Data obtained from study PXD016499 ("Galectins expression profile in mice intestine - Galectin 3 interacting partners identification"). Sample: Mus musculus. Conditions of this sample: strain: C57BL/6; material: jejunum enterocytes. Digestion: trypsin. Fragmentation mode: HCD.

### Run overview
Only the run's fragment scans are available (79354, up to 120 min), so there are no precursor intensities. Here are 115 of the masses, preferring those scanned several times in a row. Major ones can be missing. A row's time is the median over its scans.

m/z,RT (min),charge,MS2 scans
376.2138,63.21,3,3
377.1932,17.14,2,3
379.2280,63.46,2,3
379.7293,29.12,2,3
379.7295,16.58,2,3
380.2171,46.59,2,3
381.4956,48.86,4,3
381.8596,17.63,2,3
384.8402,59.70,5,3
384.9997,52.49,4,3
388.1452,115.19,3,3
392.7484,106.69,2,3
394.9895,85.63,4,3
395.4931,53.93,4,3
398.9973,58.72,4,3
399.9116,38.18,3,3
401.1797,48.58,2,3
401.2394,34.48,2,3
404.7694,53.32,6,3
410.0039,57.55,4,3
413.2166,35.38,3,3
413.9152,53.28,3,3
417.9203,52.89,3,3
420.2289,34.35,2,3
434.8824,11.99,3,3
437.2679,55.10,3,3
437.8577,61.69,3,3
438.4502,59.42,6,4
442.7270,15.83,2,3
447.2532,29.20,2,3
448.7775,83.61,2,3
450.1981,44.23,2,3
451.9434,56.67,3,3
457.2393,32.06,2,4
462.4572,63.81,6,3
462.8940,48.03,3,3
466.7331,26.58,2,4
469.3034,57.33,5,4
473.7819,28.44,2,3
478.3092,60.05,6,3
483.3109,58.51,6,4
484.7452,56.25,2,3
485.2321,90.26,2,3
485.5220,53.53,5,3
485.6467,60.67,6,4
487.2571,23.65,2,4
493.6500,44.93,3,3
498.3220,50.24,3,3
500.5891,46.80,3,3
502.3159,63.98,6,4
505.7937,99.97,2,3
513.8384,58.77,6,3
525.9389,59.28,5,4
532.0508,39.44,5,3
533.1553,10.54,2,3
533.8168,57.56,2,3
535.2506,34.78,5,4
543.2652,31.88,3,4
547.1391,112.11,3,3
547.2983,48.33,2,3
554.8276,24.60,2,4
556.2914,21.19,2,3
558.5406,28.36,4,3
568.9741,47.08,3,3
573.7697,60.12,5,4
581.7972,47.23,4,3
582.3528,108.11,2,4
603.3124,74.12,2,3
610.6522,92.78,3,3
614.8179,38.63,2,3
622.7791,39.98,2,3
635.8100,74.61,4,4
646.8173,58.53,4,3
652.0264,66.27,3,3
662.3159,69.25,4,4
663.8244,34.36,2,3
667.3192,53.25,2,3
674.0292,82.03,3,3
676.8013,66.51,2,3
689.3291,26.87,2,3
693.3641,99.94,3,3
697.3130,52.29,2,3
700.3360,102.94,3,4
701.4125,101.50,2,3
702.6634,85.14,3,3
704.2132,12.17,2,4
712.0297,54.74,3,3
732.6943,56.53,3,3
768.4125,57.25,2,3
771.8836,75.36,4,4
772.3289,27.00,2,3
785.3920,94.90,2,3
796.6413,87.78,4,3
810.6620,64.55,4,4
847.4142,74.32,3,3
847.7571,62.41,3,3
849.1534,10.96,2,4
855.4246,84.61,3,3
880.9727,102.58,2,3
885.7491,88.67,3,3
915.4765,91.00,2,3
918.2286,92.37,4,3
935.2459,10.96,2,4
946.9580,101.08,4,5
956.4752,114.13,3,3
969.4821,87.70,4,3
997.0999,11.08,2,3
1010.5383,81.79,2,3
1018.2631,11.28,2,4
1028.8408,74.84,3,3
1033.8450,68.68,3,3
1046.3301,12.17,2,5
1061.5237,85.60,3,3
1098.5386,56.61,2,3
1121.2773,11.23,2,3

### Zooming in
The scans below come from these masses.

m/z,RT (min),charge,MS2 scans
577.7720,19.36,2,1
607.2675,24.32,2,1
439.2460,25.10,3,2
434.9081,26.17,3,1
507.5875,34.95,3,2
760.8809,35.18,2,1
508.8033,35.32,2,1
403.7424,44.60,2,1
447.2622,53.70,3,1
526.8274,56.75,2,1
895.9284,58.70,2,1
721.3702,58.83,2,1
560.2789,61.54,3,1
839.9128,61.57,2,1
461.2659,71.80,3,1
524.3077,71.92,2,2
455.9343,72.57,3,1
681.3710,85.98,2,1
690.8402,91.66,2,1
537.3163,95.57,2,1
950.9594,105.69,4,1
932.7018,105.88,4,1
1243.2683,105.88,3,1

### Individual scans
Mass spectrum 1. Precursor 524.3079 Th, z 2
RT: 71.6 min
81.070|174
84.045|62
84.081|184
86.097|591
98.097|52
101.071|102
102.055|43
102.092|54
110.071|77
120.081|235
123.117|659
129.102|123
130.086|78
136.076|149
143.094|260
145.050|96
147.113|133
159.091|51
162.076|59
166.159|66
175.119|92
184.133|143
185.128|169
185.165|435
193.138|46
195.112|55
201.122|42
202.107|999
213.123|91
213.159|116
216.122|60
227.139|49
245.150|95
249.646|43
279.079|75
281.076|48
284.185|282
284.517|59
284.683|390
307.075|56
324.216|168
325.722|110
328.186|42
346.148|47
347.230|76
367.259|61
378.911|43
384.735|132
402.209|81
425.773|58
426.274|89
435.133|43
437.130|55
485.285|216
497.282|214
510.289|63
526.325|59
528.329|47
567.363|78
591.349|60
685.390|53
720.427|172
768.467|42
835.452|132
Top hit: LVDPLYSIK (near certain, 99%)
Peak identities:
86.097	imm L/I
185.165	a2+
84.081	imm K-NH3
720.427	y6+
136.076	imm Y
147.113	y1+
835.452	y7+
129.102	y1-H2O+
213.159	b2+
130.086	y1-NH3+
347.230	y3+
510.289	y4+
328.186	b3+

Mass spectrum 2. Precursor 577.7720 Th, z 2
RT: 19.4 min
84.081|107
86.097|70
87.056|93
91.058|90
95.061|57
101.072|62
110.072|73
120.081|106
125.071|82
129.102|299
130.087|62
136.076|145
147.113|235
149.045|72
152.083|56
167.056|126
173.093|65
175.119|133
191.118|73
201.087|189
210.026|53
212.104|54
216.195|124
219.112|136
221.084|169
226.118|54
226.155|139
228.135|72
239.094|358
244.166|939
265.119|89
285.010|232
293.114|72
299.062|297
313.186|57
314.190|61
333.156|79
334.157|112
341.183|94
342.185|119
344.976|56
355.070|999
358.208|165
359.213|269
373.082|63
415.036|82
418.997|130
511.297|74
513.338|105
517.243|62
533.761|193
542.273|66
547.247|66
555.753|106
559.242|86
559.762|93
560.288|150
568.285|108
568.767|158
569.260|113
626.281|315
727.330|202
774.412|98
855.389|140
Top hit: EAVQTPC[Carbamidomethyl]GHR (very likely, 90%)
Peak identities:
626.281	y5+
727.330	y6+
201.087	b2+
568.767	p-H2O++
855.389	y7+
175.119	y1+
569.260	p-NH3++
110.072	imm H
173.093	a2+
101.072	imm Q

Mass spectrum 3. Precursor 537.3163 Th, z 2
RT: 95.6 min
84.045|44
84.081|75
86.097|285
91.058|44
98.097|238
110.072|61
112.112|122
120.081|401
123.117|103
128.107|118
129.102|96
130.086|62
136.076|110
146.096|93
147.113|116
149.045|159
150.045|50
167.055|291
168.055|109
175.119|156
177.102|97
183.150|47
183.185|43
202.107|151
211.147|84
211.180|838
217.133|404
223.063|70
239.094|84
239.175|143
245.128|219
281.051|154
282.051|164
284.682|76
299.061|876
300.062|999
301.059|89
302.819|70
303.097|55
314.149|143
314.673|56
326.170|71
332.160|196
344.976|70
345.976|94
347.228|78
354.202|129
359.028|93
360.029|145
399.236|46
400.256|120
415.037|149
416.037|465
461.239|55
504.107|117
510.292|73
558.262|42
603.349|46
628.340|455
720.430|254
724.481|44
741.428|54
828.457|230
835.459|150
Relative to scan 1, the neutral mass is about 26.02 Da heavier. Shared peaks include scan 1's y1+, y3+, y4+, y6+ and y7+. Shifted by that mass: scan 1's b2+ to 239.175, b3+ to 354.202.
Top hit: [Delta:H(2)C(2)]-LVDPLYSIK (toss-up, 60%)
Peak identities:
211.180	a2+
86.097	imm L/I
720.430	y6+
835.459	y7+
239.175	b2+
354.202	b3+
112.112	a1+
147.113	y1+
136.076	imm Y
129.102	y1-H2O+
347.228	y3+
84.081	imm K-NH3
510.292	y4+
326.170	int DPL
130.086	y1-NH3+
461.239	int PLYS

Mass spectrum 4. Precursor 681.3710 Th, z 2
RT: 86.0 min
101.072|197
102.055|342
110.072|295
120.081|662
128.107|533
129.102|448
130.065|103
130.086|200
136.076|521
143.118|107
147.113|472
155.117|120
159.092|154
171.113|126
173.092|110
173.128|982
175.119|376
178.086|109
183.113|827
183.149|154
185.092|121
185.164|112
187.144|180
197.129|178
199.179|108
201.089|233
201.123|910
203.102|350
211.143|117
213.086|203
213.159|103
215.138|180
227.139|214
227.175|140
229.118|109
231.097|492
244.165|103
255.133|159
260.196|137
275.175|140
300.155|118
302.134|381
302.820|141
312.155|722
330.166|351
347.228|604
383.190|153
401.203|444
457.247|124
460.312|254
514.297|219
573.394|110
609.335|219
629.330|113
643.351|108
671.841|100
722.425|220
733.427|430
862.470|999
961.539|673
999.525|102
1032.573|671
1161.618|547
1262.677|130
Top hit: VTEAVEC[Carbamidomethyl]LLSLK (near certain, 99%)
Peak identities:
862.470	y7+
173.128	a2+
201.123	b2+
183.113	b2-H2O+
312.155	b3-H2O+
961.539	y8+
1032.573	y9+
347.228	y3+
1161.618	y10+
231.097	int TE
147.113	y1+
129.102	y1-H2O+
401.203	b4+
733.427	y6+
302.134	int TEA
330.166	b3+
203.102	int TE-CO
102.055	imm E
460.312	y4+
201.089	int EA
213.086	int TE-H2O
130.086	y1-NH3+
383.190	b4-H2O+
227.175	int LL
260.196	y2+
171.113	int AV
300.155	int EAV
173.092	int EA-CO
573.394	y5+
229.118	int VE
199.179	int LL-CO
143.118	int AV-CO

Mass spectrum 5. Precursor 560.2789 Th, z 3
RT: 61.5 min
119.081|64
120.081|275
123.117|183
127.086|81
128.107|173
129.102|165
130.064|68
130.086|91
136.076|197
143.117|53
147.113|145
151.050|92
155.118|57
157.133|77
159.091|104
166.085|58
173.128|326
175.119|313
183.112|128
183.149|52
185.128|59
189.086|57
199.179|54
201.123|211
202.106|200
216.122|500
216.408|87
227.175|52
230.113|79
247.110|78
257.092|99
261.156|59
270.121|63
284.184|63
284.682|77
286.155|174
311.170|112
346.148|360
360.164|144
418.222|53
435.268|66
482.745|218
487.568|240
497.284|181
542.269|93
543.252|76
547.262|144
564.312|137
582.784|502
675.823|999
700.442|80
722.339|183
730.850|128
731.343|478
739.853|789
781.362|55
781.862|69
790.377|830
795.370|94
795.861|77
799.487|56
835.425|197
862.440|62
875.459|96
Top hit: VTQWAEERDELFR (near certain, 99%)
Peak identities:
675.823	y10++
790.377	y12++
739.853	y11++
582.784	y9++
731.343	y11-NH3++
173.128	a2+
175.119	y1+
120.081	imm F
482.745	y7++
201.123	b2+
547.262	y8++
564.312	y4+
730.850	y11-H2O++
183.112	b2-H2O+
311.170	b3-H2O+
159.091	imm W
230.113	int TQ
781.862	y12-NH3++
435.268	y3+
418.222	y6++

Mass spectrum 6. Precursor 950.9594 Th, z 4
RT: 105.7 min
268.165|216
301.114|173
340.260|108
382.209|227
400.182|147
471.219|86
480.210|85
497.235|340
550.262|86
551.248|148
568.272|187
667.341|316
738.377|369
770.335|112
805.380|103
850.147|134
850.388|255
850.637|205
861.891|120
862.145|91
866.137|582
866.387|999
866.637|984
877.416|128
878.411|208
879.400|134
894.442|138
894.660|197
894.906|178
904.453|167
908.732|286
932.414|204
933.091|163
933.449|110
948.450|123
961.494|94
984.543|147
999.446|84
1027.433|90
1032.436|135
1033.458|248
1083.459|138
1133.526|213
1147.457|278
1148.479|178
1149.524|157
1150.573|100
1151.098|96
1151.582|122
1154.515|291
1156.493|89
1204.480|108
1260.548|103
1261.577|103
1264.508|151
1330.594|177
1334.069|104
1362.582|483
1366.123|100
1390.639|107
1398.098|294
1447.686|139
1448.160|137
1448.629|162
Top hit: ILIPGINDAVAPVTDEEH[Carbamidomethyl]ALYDHIDFDM[Oxidation]EEFAK (long shot, 10%); else ILIPGINDAVAPVTDEEHALYDH[Carbamidomethyl]IDFDM[Oxidation]EEFAK (long shot, 10%); else ILIPGINDAVAPVTDEEHALYD[Carbamidomethyl]HIDFDM[Oxidation]EEFAK (long shot, 10%)
Same sequence; the site is what is uncertain.
Peak identities, taking the likeliest candidate:
866.387	y30++++ isotope
866.637	y30++++ 2nd isotope
866.137	y30++++
1362.582	y22++
497.235	int PGIND
1398.098	y23++
1154.515	y30+++
908.732	y22+++
1147.457	y9+
382.209	int PGIN
268.165	int IPG
932.414	y23+++
568.272	int PGINDA
894.906	y14++
1330.594	y22-CH4SO++
301.114	int NDA
1448.629	y12-CH4SO+
1264.508	y20++
400.182	int GIND
1083.459	y17-NH3++
1032.436	y8+
770.335	y6+
340.260	b3+
1260.548	y10+
1027.433	y16++
1156.493	y18++

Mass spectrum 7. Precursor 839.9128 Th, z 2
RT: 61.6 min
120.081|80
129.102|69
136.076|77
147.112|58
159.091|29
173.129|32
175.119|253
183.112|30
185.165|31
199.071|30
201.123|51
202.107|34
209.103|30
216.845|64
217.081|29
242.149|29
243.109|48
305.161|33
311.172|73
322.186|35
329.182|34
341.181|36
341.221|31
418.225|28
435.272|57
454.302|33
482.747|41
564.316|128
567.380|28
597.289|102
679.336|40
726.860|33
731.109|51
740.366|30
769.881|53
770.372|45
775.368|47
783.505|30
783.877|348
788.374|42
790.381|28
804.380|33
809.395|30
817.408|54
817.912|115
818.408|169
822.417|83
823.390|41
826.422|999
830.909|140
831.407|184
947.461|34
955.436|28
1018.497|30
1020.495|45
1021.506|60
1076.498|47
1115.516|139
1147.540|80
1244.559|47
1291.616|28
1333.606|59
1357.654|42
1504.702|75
Same neutral mass as scan 5, at another charge and at about the same time. The peaks in common include that scan's b2+, y1+, y3+, y4+, y6++, y7++ and y12++.
Top hit: VTQWAEERDELFR (near certain, 99%)
Peak identities:
175.119	y1+
831.407	p-NH3++
818.408	y6-NH3+
830.909	p-H2O++
1115.516	b9+
564.316	y4+
1147.540	y9-NH3+
120.081	imm F
1504.702	b12+
311.172	b3-H2O+
1333.606	y10-NH3+
435.272	y3+
201.123	b2+
1076.498	y8-NH3+
1244.559	b10+
1357.654	b11+
482.747	y7++
679.336	y5+
322.186	y2+
329.182	b3+
947.461	y7-NH3+
305.161	y2-NH3+
173.129	a2+
183.112	b2-H2O+
159.091	imm W
790.381	y12++
418.225	y6++

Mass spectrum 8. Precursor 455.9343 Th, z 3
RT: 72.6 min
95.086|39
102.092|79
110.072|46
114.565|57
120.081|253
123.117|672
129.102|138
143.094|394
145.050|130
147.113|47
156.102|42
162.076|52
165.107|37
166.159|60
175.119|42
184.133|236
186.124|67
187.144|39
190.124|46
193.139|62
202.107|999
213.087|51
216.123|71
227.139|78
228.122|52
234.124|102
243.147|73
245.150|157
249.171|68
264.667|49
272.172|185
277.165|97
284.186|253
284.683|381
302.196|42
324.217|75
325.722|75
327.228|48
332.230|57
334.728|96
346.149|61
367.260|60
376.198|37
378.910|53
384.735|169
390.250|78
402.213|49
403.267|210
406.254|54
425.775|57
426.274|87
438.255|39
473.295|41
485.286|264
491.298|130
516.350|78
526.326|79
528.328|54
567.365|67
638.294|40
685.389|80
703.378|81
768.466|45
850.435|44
Top hit: [Delta:H(2)C(2)]-IHLTPDFLAGKK (likely, 70%)
Peak identities:
120.081	imm F
403.267	y4+
129.102	y1-H2O+
491.298	b4+
277.165	b2+
703.378	b6+
516.350	y5+
390.250	b3+
249.171	a2+
332.230	y3+
147.113	y1+
110.072	imm H
438.255	y8++

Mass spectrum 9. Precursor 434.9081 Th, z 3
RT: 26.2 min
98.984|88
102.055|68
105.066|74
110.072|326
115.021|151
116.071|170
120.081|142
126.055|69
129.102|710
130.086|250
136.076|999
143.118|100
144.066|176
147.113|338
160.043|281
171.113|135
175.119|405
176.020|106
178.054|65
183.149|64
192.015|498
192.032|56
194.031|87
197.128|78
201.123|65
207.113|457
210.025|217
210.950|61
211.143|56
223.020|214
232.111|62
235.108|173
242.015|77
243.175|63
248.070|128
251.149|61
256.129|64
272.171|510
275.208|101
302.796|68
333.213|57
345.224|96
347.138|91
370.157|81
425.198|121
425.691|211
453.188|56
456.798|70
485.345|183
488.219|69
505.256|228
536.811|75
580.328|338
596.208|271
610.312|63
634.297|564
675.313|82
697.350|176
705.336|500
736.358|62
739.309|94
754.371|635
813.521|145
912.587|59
Top hit: [Acetyl]-TSC[Carbamidomethyl]VAKEPIKK (near certain, 99%)
Peak identities:
129.102	y1-H2O+
147.113	y1+
580.328	y10++
130.086	y1-NH3+
485.345	y4+
144.066	b1+
116.071	a1+
813.521	y7+
275.208	y2+
536.811	y9++
456.798	y8++
102.055	imm E
243.175	y4++
912.587	y8+

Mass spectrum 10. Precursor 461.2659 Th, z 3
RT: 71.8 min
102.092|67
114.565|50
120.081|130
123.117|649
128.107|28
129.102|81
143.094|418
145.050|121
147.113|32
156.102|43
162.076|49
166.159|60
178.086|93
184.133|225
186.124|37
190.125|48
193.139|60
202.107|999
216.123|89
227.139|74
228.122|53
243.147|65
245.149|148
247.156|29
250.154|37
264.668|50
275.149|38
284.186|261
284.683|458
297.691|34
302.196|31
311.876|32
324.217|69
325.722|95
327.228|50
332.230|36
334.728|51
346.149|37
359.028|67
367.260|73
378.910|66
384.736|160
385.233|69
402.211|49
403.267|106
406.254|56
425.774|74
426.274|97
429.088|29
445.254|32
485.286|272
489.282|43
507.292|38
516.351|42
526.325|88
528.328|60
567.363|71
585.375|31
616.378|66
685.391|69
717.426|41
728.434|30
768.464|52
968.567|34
Top hit: [Acetyl]-IHLTPDFLAGKK (toss-up, 40%)
Peak identities:
120.081	imm F
403.267	y4+
129.102	y1-H2O+
489.282	b4-H2O+
156.102	b1+
516.351	y5+
275.149	b2-H2O+
507.292	b4+
332.230	y3+
147.113	y1+
128.107	a1+

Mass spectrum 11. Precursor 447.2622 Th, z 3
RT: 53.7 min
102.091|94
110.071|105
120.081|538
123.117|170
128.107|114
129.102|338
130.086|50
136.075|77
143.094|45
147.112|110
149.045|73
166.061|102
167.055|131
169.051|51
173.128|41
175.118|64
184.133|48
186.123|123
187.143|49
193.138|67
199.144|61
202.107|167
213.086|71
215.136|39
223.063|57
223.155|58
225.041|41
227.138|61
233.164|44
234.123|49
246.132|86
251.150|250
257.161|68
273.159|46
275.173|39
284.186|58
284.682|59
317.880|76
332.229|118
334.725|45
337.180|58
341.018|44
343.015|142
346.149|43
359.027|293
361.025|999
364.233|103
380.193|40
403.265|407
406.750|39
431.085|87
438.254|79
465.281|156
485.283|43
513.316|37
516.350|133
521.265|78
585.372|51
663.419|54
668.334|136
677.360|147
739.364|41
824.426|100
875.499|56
Top hit: IHLTPDFLAGKK (near certain, 99%)
Peak identities:
120.081	imm F
403.265	y4+
129.102	y1-H2O+
251.150	b2+
465.281	b4+
677.360	b6+
516.350	y5+
332.229	y3+
147.112	y1+
110.071	imm H
364.233	b3+
824.426	b7+
438.254	y8++
257.161	int AGK
223.155	a2+
875.499	y8+
663.419	y6+
130.086	y1-NH3+

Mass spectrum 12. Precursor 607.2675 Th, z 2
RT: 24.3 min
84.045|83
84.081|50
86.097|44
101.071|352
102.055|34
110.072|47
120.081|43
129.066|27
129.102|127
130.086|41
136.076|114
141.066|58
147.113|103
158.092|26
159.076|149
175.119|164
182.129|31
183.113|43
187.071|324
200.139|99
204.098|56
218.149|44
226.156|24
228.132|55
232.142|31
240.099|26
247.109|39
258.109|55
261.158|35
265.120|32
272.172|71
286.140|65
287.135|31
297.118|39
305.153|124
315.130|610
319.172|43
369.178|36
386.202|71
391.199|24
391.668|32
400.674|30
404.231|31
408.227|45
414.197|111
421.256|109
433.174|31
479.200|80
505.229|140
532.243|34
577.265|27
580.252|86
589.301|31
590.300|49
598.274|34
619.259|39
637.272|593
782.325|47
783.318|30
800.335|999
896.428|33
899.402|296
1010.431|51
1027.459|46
Top hit: GEQVYGTC[Carbamidomethyl]SGR (near certain, 99%)
Peak identities:
800.335	y7+
315.130	b3+
637.272	y6+
101.071	imm Q
187.071	b2+
899.402	y8+
175.119	y1+
159.076	a2+
505.229	y9-H2O++
136.076	imm Y
414.197	b4+
200.139	int QV-CO
580.252	y5+
84.045	imm E-H2O
479.200	y4+
386.202	a4+
228.132	int QV
258.109	int EQ
1010.431	y9-NH3+
782.325	y7-H2O+
1027.459	y9+
319.172	y3+
297.118	b3-H2O+
619.259	y6-H2O+
102.055	imm E
391.668	y7-H2O++
287.135	a3+
232.142	y2+
400.674	y7++
577.265	b5+
240.099	int EQ-H2O
158.092	y1-NH3+
391.199	int QVY

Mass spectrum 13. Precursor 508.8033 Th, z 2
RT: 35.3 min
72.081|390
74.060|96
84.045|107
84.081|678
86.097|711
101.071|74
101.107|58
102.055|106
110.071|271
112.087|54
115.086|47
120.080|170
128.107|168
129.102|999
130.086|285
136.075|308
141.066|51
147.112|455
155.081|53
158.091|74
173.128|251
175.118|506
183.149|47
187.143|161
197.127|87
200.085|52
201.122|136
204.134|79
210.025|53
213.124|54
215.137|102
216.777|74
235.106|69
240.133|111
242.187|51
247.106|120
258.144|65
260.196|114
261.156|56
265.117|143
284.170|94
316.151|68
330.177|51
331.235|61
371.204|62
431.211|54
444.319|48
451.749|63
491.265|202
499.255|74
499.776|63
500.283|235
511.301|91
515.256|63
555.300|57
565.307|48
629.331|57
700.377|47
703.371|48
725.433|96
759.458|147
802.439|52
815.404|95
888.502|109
Top hit: KESVELALK (near certain, 99%)
Peak identities:
129.102	y1-H2O+
86.097	imm L/I
84.081	imm K-NH3
147.112	y1+
72.081	imm V
130.086	y1-NH3+
500.283	p-NH3++
759.458	y7+
260.196	y2+
240.133	b2-H2O+
888.502	y8+
84.045	imm E-H2O
102.055	imm E
316.151	int ESV
258.144	b2+
331.235	y3+
101.107	a1+
242.187	y2-H2O+
444.319	y4+

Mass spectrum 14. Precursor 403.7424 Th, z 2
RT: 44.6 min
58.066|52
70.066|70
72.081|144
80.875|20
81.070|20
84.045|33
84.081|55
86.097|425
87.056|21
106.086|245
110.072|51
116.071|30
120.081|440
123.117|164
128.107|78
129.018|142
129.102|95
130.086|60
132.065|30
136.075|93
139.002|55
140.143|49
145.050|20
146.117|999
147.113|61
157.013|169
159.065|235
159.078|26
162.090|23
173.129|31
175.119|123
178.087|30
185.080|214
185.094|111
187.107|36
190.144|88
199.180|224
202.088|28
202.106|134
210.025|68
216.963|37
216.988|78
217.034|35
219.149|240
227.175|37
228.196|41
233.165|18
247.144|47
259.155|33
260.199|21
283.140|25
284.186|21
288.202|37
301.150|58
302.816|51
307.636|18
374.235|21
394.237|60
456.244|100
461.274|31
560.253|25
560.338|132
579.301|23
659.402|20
Top hit: FVVSNLK (near certain, 99%)
Peak identities:
120.081	imm F
86.097	imm L/I
219.149	a2+
72.081	imm V
560.338	y5+
129.102	y1-H2O+
147.113	y1+
130.086	y1-NH3+
301.150	int VSN
84.081	imm K-NH3
247.144	b2+
461.274	y4+
283.140	int VSN-H2O
87.056	imm N
260.199	y2+
374.235	y3+
659.402	y6+

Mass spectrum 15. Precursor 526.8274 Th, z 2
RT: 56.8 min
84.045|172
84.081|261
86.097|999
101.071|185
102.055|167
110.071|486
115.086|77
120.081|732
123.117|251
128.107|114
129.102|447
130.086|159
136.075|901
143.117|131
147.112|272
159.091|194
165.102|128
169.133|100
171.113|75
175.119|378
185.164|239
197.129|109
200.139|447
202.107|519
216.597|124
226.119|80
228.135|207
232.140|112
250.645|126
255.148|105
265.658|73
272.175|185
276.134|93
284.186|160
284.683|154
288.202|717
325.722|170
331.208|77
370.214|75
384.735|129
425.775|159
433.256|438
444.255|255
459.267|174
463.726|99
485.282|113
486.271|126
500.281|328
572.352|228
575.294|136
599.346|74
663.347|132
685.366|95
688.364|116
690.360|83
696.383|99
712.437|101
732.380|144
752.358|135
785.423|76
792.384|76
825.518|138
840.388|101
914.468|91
Top hit: [Carbamidomethyl]-AVILIGGPQK (likely, 65%)
Peak identities:
86.097	imm L/I
200.139	a2+
129.102	y1-H2O+
147.112	y1+
84.081	imm K-NH3
228.135	b2+
101.071	a1+
84.045	imm Q-NH3
130.086	y1-NH3+
825.518	y8+
486.271	y5+
712.437	y7+
599.346	y6+

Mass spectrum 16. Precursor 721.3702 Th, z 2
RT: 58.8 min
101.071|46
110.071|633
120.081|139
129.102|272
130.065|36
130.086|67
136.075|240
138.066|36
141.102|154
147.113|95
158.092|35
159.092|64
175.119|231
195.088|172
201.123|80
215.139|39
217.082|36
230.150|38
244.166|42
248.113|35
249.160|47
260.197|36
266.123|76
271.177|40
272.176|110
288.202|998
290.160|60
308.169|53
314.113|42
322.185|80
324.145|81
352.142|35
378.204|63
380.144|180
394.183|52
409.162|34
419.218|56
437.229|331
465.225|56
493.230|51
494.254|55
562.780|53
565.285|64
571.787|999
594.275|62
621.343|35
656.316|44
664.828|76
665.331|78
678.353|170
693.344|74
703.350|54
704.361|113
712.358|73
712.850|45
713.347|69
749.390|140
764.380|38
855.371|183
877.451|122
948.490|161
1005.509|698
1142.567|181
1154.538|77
Top hit: LWHGAQAGAFDLR (near certain, 99%)
Peak identities:
571.787	y11++
288.202	y2+
1005.509	y10+
110.071	imm H
437.229	b3+
175.119	y1+
1142.567	y11+
195.088	int HG
678.353	y6+
948.490	y9+
749.390	y7+
120.081	imm F
877.451	y8+
272.176	a2+
324.145	int WH
665.331	y12++ isotope
1154.538	b11+
664.828	y12++
266.123	int HGA
693.344	b6+
712.358	p-H2O++
713.347	p-NH3++ isotope
159.092	imm W
565.285	b5+
419.218	b3-H2O+
494.254	b4+
562.780	y11-H2O++
394.183	int HGAQ
101.071	imm Q
712.850	p-NH3++
656.316	y12-NH3++
271.177	y2-NH3+
764.380	b7+
158.092	y1-NH3+

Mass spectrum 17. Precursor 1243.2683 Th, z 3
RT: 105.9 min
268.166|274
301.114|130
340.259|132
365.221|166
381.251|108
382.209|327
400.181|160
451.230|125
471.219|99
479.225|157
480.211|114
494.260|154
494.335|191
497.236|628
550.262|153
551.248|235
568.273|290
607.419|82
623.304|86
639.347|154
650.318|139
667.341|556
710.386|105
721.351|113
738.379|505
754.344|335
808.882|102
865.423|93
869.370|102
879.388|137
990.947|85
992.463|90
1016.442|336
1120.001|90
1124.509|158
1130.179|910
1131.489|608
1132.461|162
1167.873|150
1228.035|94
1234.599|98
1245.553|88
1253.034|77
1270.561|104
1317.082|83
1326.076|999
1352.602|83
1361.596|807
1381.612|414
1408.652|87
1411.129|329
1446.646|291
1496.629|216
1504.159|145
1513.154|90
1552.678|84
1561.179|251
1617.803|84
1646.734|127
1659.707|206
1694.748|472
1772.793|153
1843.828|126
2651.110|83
Top hit: ILIPGINDAVAPVTDEEHALYDHIDFDMEEFAK (near certain, 99%)
Peak identities:
1326.076	y22++
1130.179	y30+++
1361.596	y23++
497.236	int PGIND
1131.489	y9+
1694.748	y30++
1381.612	y11+
1016.442	y8+
754.344	y6+
1411.129	y24++
382.209	int PGIN
1446.646	y25++
568.273	int PGINDA
268.166	int IPG
1561.179	y27++
1496.629	y12+
1659.707	y13+
494.335	b5+
365.221	y3+
400.181	int GIND
494.260	y4+
1772.793	y14+
1167.873	y31+++
1504.159	y26++
340.259	b3+
301.114	int NDA
1843.828	y15+
451.230	int EHAL
381.251	int LIPG
869.370	y7+
1228.035	y20++
1120.001	y18++
623.304	y5+
990.947	y16++
1552.678	y27-NH3++
2651.110	y22+
1317.082	y22-H2O++
1352.602	y23-H2O++
607.419	b6+

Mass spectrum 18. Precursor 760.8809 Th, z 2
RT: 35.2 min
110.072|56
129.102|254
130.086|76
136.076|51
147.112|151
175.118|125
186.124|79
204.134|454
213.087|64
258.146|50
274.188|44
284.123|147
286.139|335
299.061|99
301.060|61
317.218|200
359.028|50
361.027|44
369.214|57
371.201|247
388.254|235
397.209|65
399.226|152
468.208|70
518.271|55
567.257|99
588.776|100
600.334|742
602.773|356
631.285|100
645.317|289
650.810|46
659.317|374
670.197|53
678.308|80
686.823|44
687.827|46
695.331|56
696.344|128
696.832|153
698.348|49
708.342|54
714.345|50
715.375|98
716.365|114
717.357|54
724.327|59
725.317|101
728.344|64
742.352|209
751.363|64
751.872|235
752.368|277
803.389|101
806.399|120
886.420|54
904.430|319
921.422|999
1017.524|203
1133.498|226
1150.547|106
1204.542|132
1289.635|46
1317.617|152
Top hit: RVDFC[Carbamidomethyl]KDPDAIGK (near certain, 99%)
Peak identities:
921.422	b7+
600.334	y6+
204.134	y2+
659.317	b11++
602.773	b10++
752.368	p-NH3++
129.102	y1-H2O+
371.201	b3+
388.254	y4+
751.872	p-H2O++
1133.498	b9+
317.218	y3+
1317.617	b11+
147.112	y1+
284.123	int PDA
1204.542	b10+
806.399	b6+
1150.547	y10+
567.257	b9++
678.308	b5+
186.124	y2-H2O+
130.086	y1-NH3+
397.209	int PDAI
213.087	int DP
518.271	b4+
650.810	b11-NH3++
687.827	b12++
1289.635	a11+

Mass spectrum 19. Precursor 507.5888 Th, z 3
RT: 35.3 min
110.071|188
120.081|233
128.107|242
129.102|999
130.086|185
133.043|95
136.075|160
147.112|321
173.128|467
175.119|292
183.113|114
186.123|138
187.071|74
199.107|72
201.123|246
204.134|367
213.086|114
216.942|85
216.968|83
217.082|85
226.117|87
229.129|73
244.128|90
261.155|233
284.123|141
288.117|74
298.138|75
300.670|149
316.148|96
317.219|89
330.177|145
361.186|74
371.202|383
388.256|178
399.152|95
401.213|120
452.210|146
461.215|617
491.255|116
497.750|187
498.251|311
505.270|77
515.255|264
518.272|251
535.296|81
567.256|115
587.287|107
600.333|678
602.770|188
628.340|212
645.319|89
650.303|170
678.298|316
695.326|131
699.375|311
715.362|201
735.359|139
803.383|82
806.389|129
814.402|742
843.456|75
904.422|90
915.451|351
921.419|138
Same neutral mass as scan 18, at another charge and at about the same time. Recurring here: that scan's b7+, b9++, b10++, y1+, y2+, y3+, y4+ and y6+.
Top hit: RVDFC[Carbamidomethyl]KDPDAIGK (near certain, 99%)
Peak identities:
129.102	y1-H2O+
600.333	y6+
461.215	b7++
371.202	b3+
204.134	y2+
147.112	y1+
678.298	b5+
518.272	b4+
120.081	b2-NH3++
715.362	y7+
602.770	b10++
130.086	y1-NH3+
388.256	y4+
650.303	b11-H2O++
300.670	y6++
452.210	b7-H2O++
284.123	int PDA
921.419	b7+
186.123	y2-H2O+
806.389	b6+
567.256	b9++
399.152	int DPDA
133.043	imm C(cam)
317.219	y3+
843.456	y8+

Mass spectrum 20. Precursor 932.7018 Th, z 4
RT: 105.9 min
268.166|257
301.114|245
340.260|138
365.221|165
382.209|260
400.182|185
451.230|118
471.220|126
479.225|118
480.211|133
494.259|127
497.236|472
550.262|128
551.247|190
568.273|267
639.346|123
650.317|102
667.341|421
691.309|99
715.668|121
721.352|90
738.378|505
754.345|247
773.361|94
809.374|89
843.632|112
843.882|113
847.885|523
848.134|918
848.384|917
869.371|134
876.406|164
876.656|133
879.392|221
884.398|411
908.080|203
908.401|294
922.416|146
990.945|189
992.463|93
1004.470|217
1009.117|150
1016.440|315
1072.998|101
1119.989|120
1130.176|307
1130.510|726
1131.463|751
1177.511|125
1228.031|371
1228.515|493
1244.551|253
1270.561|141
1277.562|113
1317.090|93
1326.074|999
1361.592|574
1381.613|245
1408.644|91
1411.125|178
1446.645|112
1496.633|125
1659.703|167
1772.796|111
Same neutral mass as scan 17, at another charge and at about the same time. Recurring here: that scan's y16++, y18++, y20++, y22++, y23++, y24++, y25++ and y30+++.
Top hit: ILIPGINDAVAPVTDEEHALYDHIDFDMEEFAK (near certain, 99%)
Peak identities:
1326.074	y22++
848.134	y30++++ isotope
848.384	y30++++ 2nd isotope
1131.463	y9+
1130.510	y30+++ isotope
1361.592	y23++
847.885	y30++++
497.236	int PGIND
884.398	y22+++
1228.031	y20++
1016.440	y8+
1130.176	y30+++
568.273	int PGINDA
382.209	int PGIN
268.166	int IPG
1244.551	y10+
754.345	y6+
301.114	int NDA
1381.613	y11+
908.080	y23+++
990.945	y16++
400.182	int GIND
1411.125	y24++
1659.703	y13+
365.221	y3+
922.416	y15++
340.260	b3+
869.371	y7+
494.259	y4+
1496.633	y12+
1177.511	y19++
1119.989	y18++
451.230	int EHAL
1277.562	y21++
1446.645	y25++
1772.796	y14+
691.309	y11++
1317.090	y22-H2O++

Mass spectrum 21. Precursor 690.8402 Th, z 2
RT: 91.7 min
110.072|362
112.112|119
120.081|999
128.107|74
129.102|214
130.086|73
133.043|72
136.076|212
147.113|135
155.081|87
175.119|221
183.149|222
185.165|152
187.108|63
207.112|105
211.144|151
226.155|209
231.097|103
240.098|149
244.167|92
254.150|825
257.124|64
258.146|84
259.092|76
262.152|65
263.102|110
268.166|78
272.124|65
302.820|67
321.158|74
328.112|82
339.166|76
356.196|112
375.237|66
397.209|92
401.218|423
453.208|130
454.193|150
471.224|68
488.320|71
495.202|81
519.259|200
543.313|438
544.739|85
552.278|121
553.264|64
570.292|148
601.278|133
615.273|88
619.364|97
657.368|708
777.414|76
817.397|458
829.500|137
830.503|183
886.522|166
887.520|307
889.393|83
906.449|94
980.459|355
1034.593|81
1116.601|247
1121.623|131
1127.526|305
Top hit: [Delta:H(2)C(2)]-INFYC[Carbamidomethyl]PGSALGR (toss-up, 40%)
Peak identities:
120.081	imm F
254.150	b2+
657.368	y7+
817.397	y8+
401.218	b3+
980.459	y9+
1127.526	y10+
175.119	y1+
136.076	imm Y
226.155	a2+
112.112	a1+
155.081	int PG
133.043	imm C(cam)

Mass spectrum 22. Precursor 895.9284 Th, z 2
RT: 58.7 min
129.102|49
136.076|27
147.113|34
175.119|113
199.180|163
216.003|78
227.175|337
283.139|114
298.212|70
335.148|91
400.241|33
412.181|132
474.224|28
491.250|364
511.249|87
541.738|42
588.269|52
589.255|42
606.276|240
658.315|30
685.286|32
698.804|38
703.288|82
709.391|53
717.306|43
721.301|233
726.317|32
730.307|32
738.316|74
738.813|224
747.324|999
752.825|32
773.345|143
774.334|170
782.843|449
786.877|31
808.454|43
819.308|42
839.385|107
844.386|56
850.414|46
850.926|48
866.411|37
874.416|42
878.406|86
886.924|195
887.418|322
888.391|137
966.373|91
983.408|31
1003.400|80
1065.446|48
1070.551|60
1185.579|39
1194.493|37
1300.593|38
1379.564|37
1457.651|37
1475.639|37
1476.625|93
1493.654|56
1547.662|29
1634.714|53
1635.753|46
Top hit: LLAPGQEVFDDDRC[Carbamidomethyl]R (near certain, 99%)
Peak identities:
747.324	y12++
782.843	y13++
491.250	y3+
227.175	b2+
887.418	p-NH3++
606.276	y4+
721.301	y5+
738.813	y12-NH3++
886.924	p-H2O++
774.334	y13-NH3++
199.180	a2+
412.181	int PGQE
283.139	int PGQ
175.119	y1+
839.385	y14++
1476.625	y12-NH3+
966.373	y7-NH3+
335.148	y2+
511.249	int PGQEV
703.288	y5-H2O+
738.316	y12-H2O++
298.212	b3+
1070.551	b10+
1493.654	y12+
709.391	b7+
588.269	y4-H2O+
1065.446	y8-NH3+
808.454	b8+
589.255	y4-NH3+
541.738	y8++
819.308	y6-NH3+
1185.579	b11+
698.804	y11++
1300.593	b12+
1379.564	y11-NH3+
1194.493	y9-NH3+
1475.639	y12-H2O+
983.408	y7+
658.315	int PGQEVF
1547.662	y13-NH3+
474.224	y3-NH3+

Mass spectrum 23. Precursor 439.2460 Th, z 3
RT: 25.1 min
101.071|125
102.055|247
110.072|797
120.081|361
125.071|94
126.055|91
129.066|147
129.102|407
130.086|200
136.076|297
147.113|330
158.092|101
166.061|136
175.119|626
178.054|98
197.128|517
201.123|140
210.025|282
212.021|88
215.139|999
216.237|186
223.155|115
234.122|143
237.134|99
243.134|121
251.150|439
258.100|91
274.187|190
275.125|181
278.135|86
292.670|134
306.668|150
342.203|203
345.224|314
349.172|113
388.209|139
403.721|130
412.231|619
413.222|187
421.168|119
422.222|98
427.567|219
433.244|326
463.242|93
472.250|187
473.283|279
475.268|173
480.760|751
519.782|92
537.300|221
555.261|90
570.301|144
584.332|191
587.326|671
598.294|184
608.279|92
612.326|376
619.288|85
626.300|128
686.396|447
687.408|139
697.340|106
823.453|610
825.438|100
Top hit: EILHHVNQAVR (near certain, 99%)
Peak identities:
215.139	a2+
110.072	imm H
480.760	y8++
587.326	y5+
175.119	y1+
412.231	y7++
823.453	y7+
686.396	y6+
251.150	int LH
612.326	b5-H2O+
433.244	p-H2O+++
345.224	y3+
473.283	y4+
102.055	a1+
537.300	y9++
274.187	y2+
413.222	b7-H2O++
472.250	y8-NH3++
275.125	int HH
475.268	b4-H2O+
306.668	b5-H2O++
570.301	y5-NH3+
388.209	int LHH
403.721	y7-NH3++
101.071	imm Q
243.134	b2+
223.155	int LH-CO
158.092	y1-NH3+
825.438	b7-H2O+
237.134	int HV

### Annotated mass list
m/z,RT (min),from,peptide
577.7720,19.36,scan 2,EAVQTPC[Carbamidomethyl]GHR
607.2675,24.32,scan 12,GEQVYGTC[Carbamidomethyl]SGR
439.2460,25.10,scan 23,EILHHVNQAVR
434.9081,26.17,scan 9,[Acetyl]-TSC[Carbamidomethyl]VAKEPIKK
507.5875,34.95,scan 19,RVDFC[Carbamidomethyl]KDPDAIGK
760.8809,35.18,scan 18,RVDFC[Carbamidomethyl]KDPDAIGK
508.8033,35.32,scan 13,KESVELALK
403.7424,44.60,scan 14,FVVSNLK
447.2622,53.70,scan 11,IHLTPDFLAGKK
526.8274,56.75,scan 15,[Carbamidomethyl]-AVILIGGPQK (uncertain)
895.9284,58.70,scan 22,LLAPGQEVFDDDRC[Carbamidomethyl]R
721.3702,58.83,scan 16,LWHGAQAGAFDLR
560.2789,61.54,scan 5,VTQWAEERDELFR
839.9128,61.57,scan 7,VTQWAEERDELFR
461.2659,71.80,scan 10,[Acetyl]-IHLTPDFLAGKK (only a guess)
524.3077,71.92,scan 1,LVDPLYSIK
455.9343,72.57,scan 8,[Delta:H(2)C(2)]-IHLTPDFLAGKK (uncertain)
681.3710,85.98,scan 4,VTEAVEC[Carbamidomethyl]LLSLK
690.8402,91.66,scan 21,[Delta:H(2)C(2)]-INFYC[Carbamidomethyl]PGSALGR (only a guess)
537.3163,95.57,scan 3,[Delta:H(2)C(2)]-LVDPLYSIK (uncertain)
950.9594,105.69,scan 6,ILIPGINDAVAPVTDEEH[Carbamidomethyl]ALYDHIDFDM[Oxidation]EEFAK (only a guess)
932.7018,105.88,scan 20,ILIPGINDAVAPVTDEEHALYDHIDFDMEEFAK
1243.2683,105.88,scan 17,ILIPGINDAVAPVTDEEHALYDHIDFDMEEFAK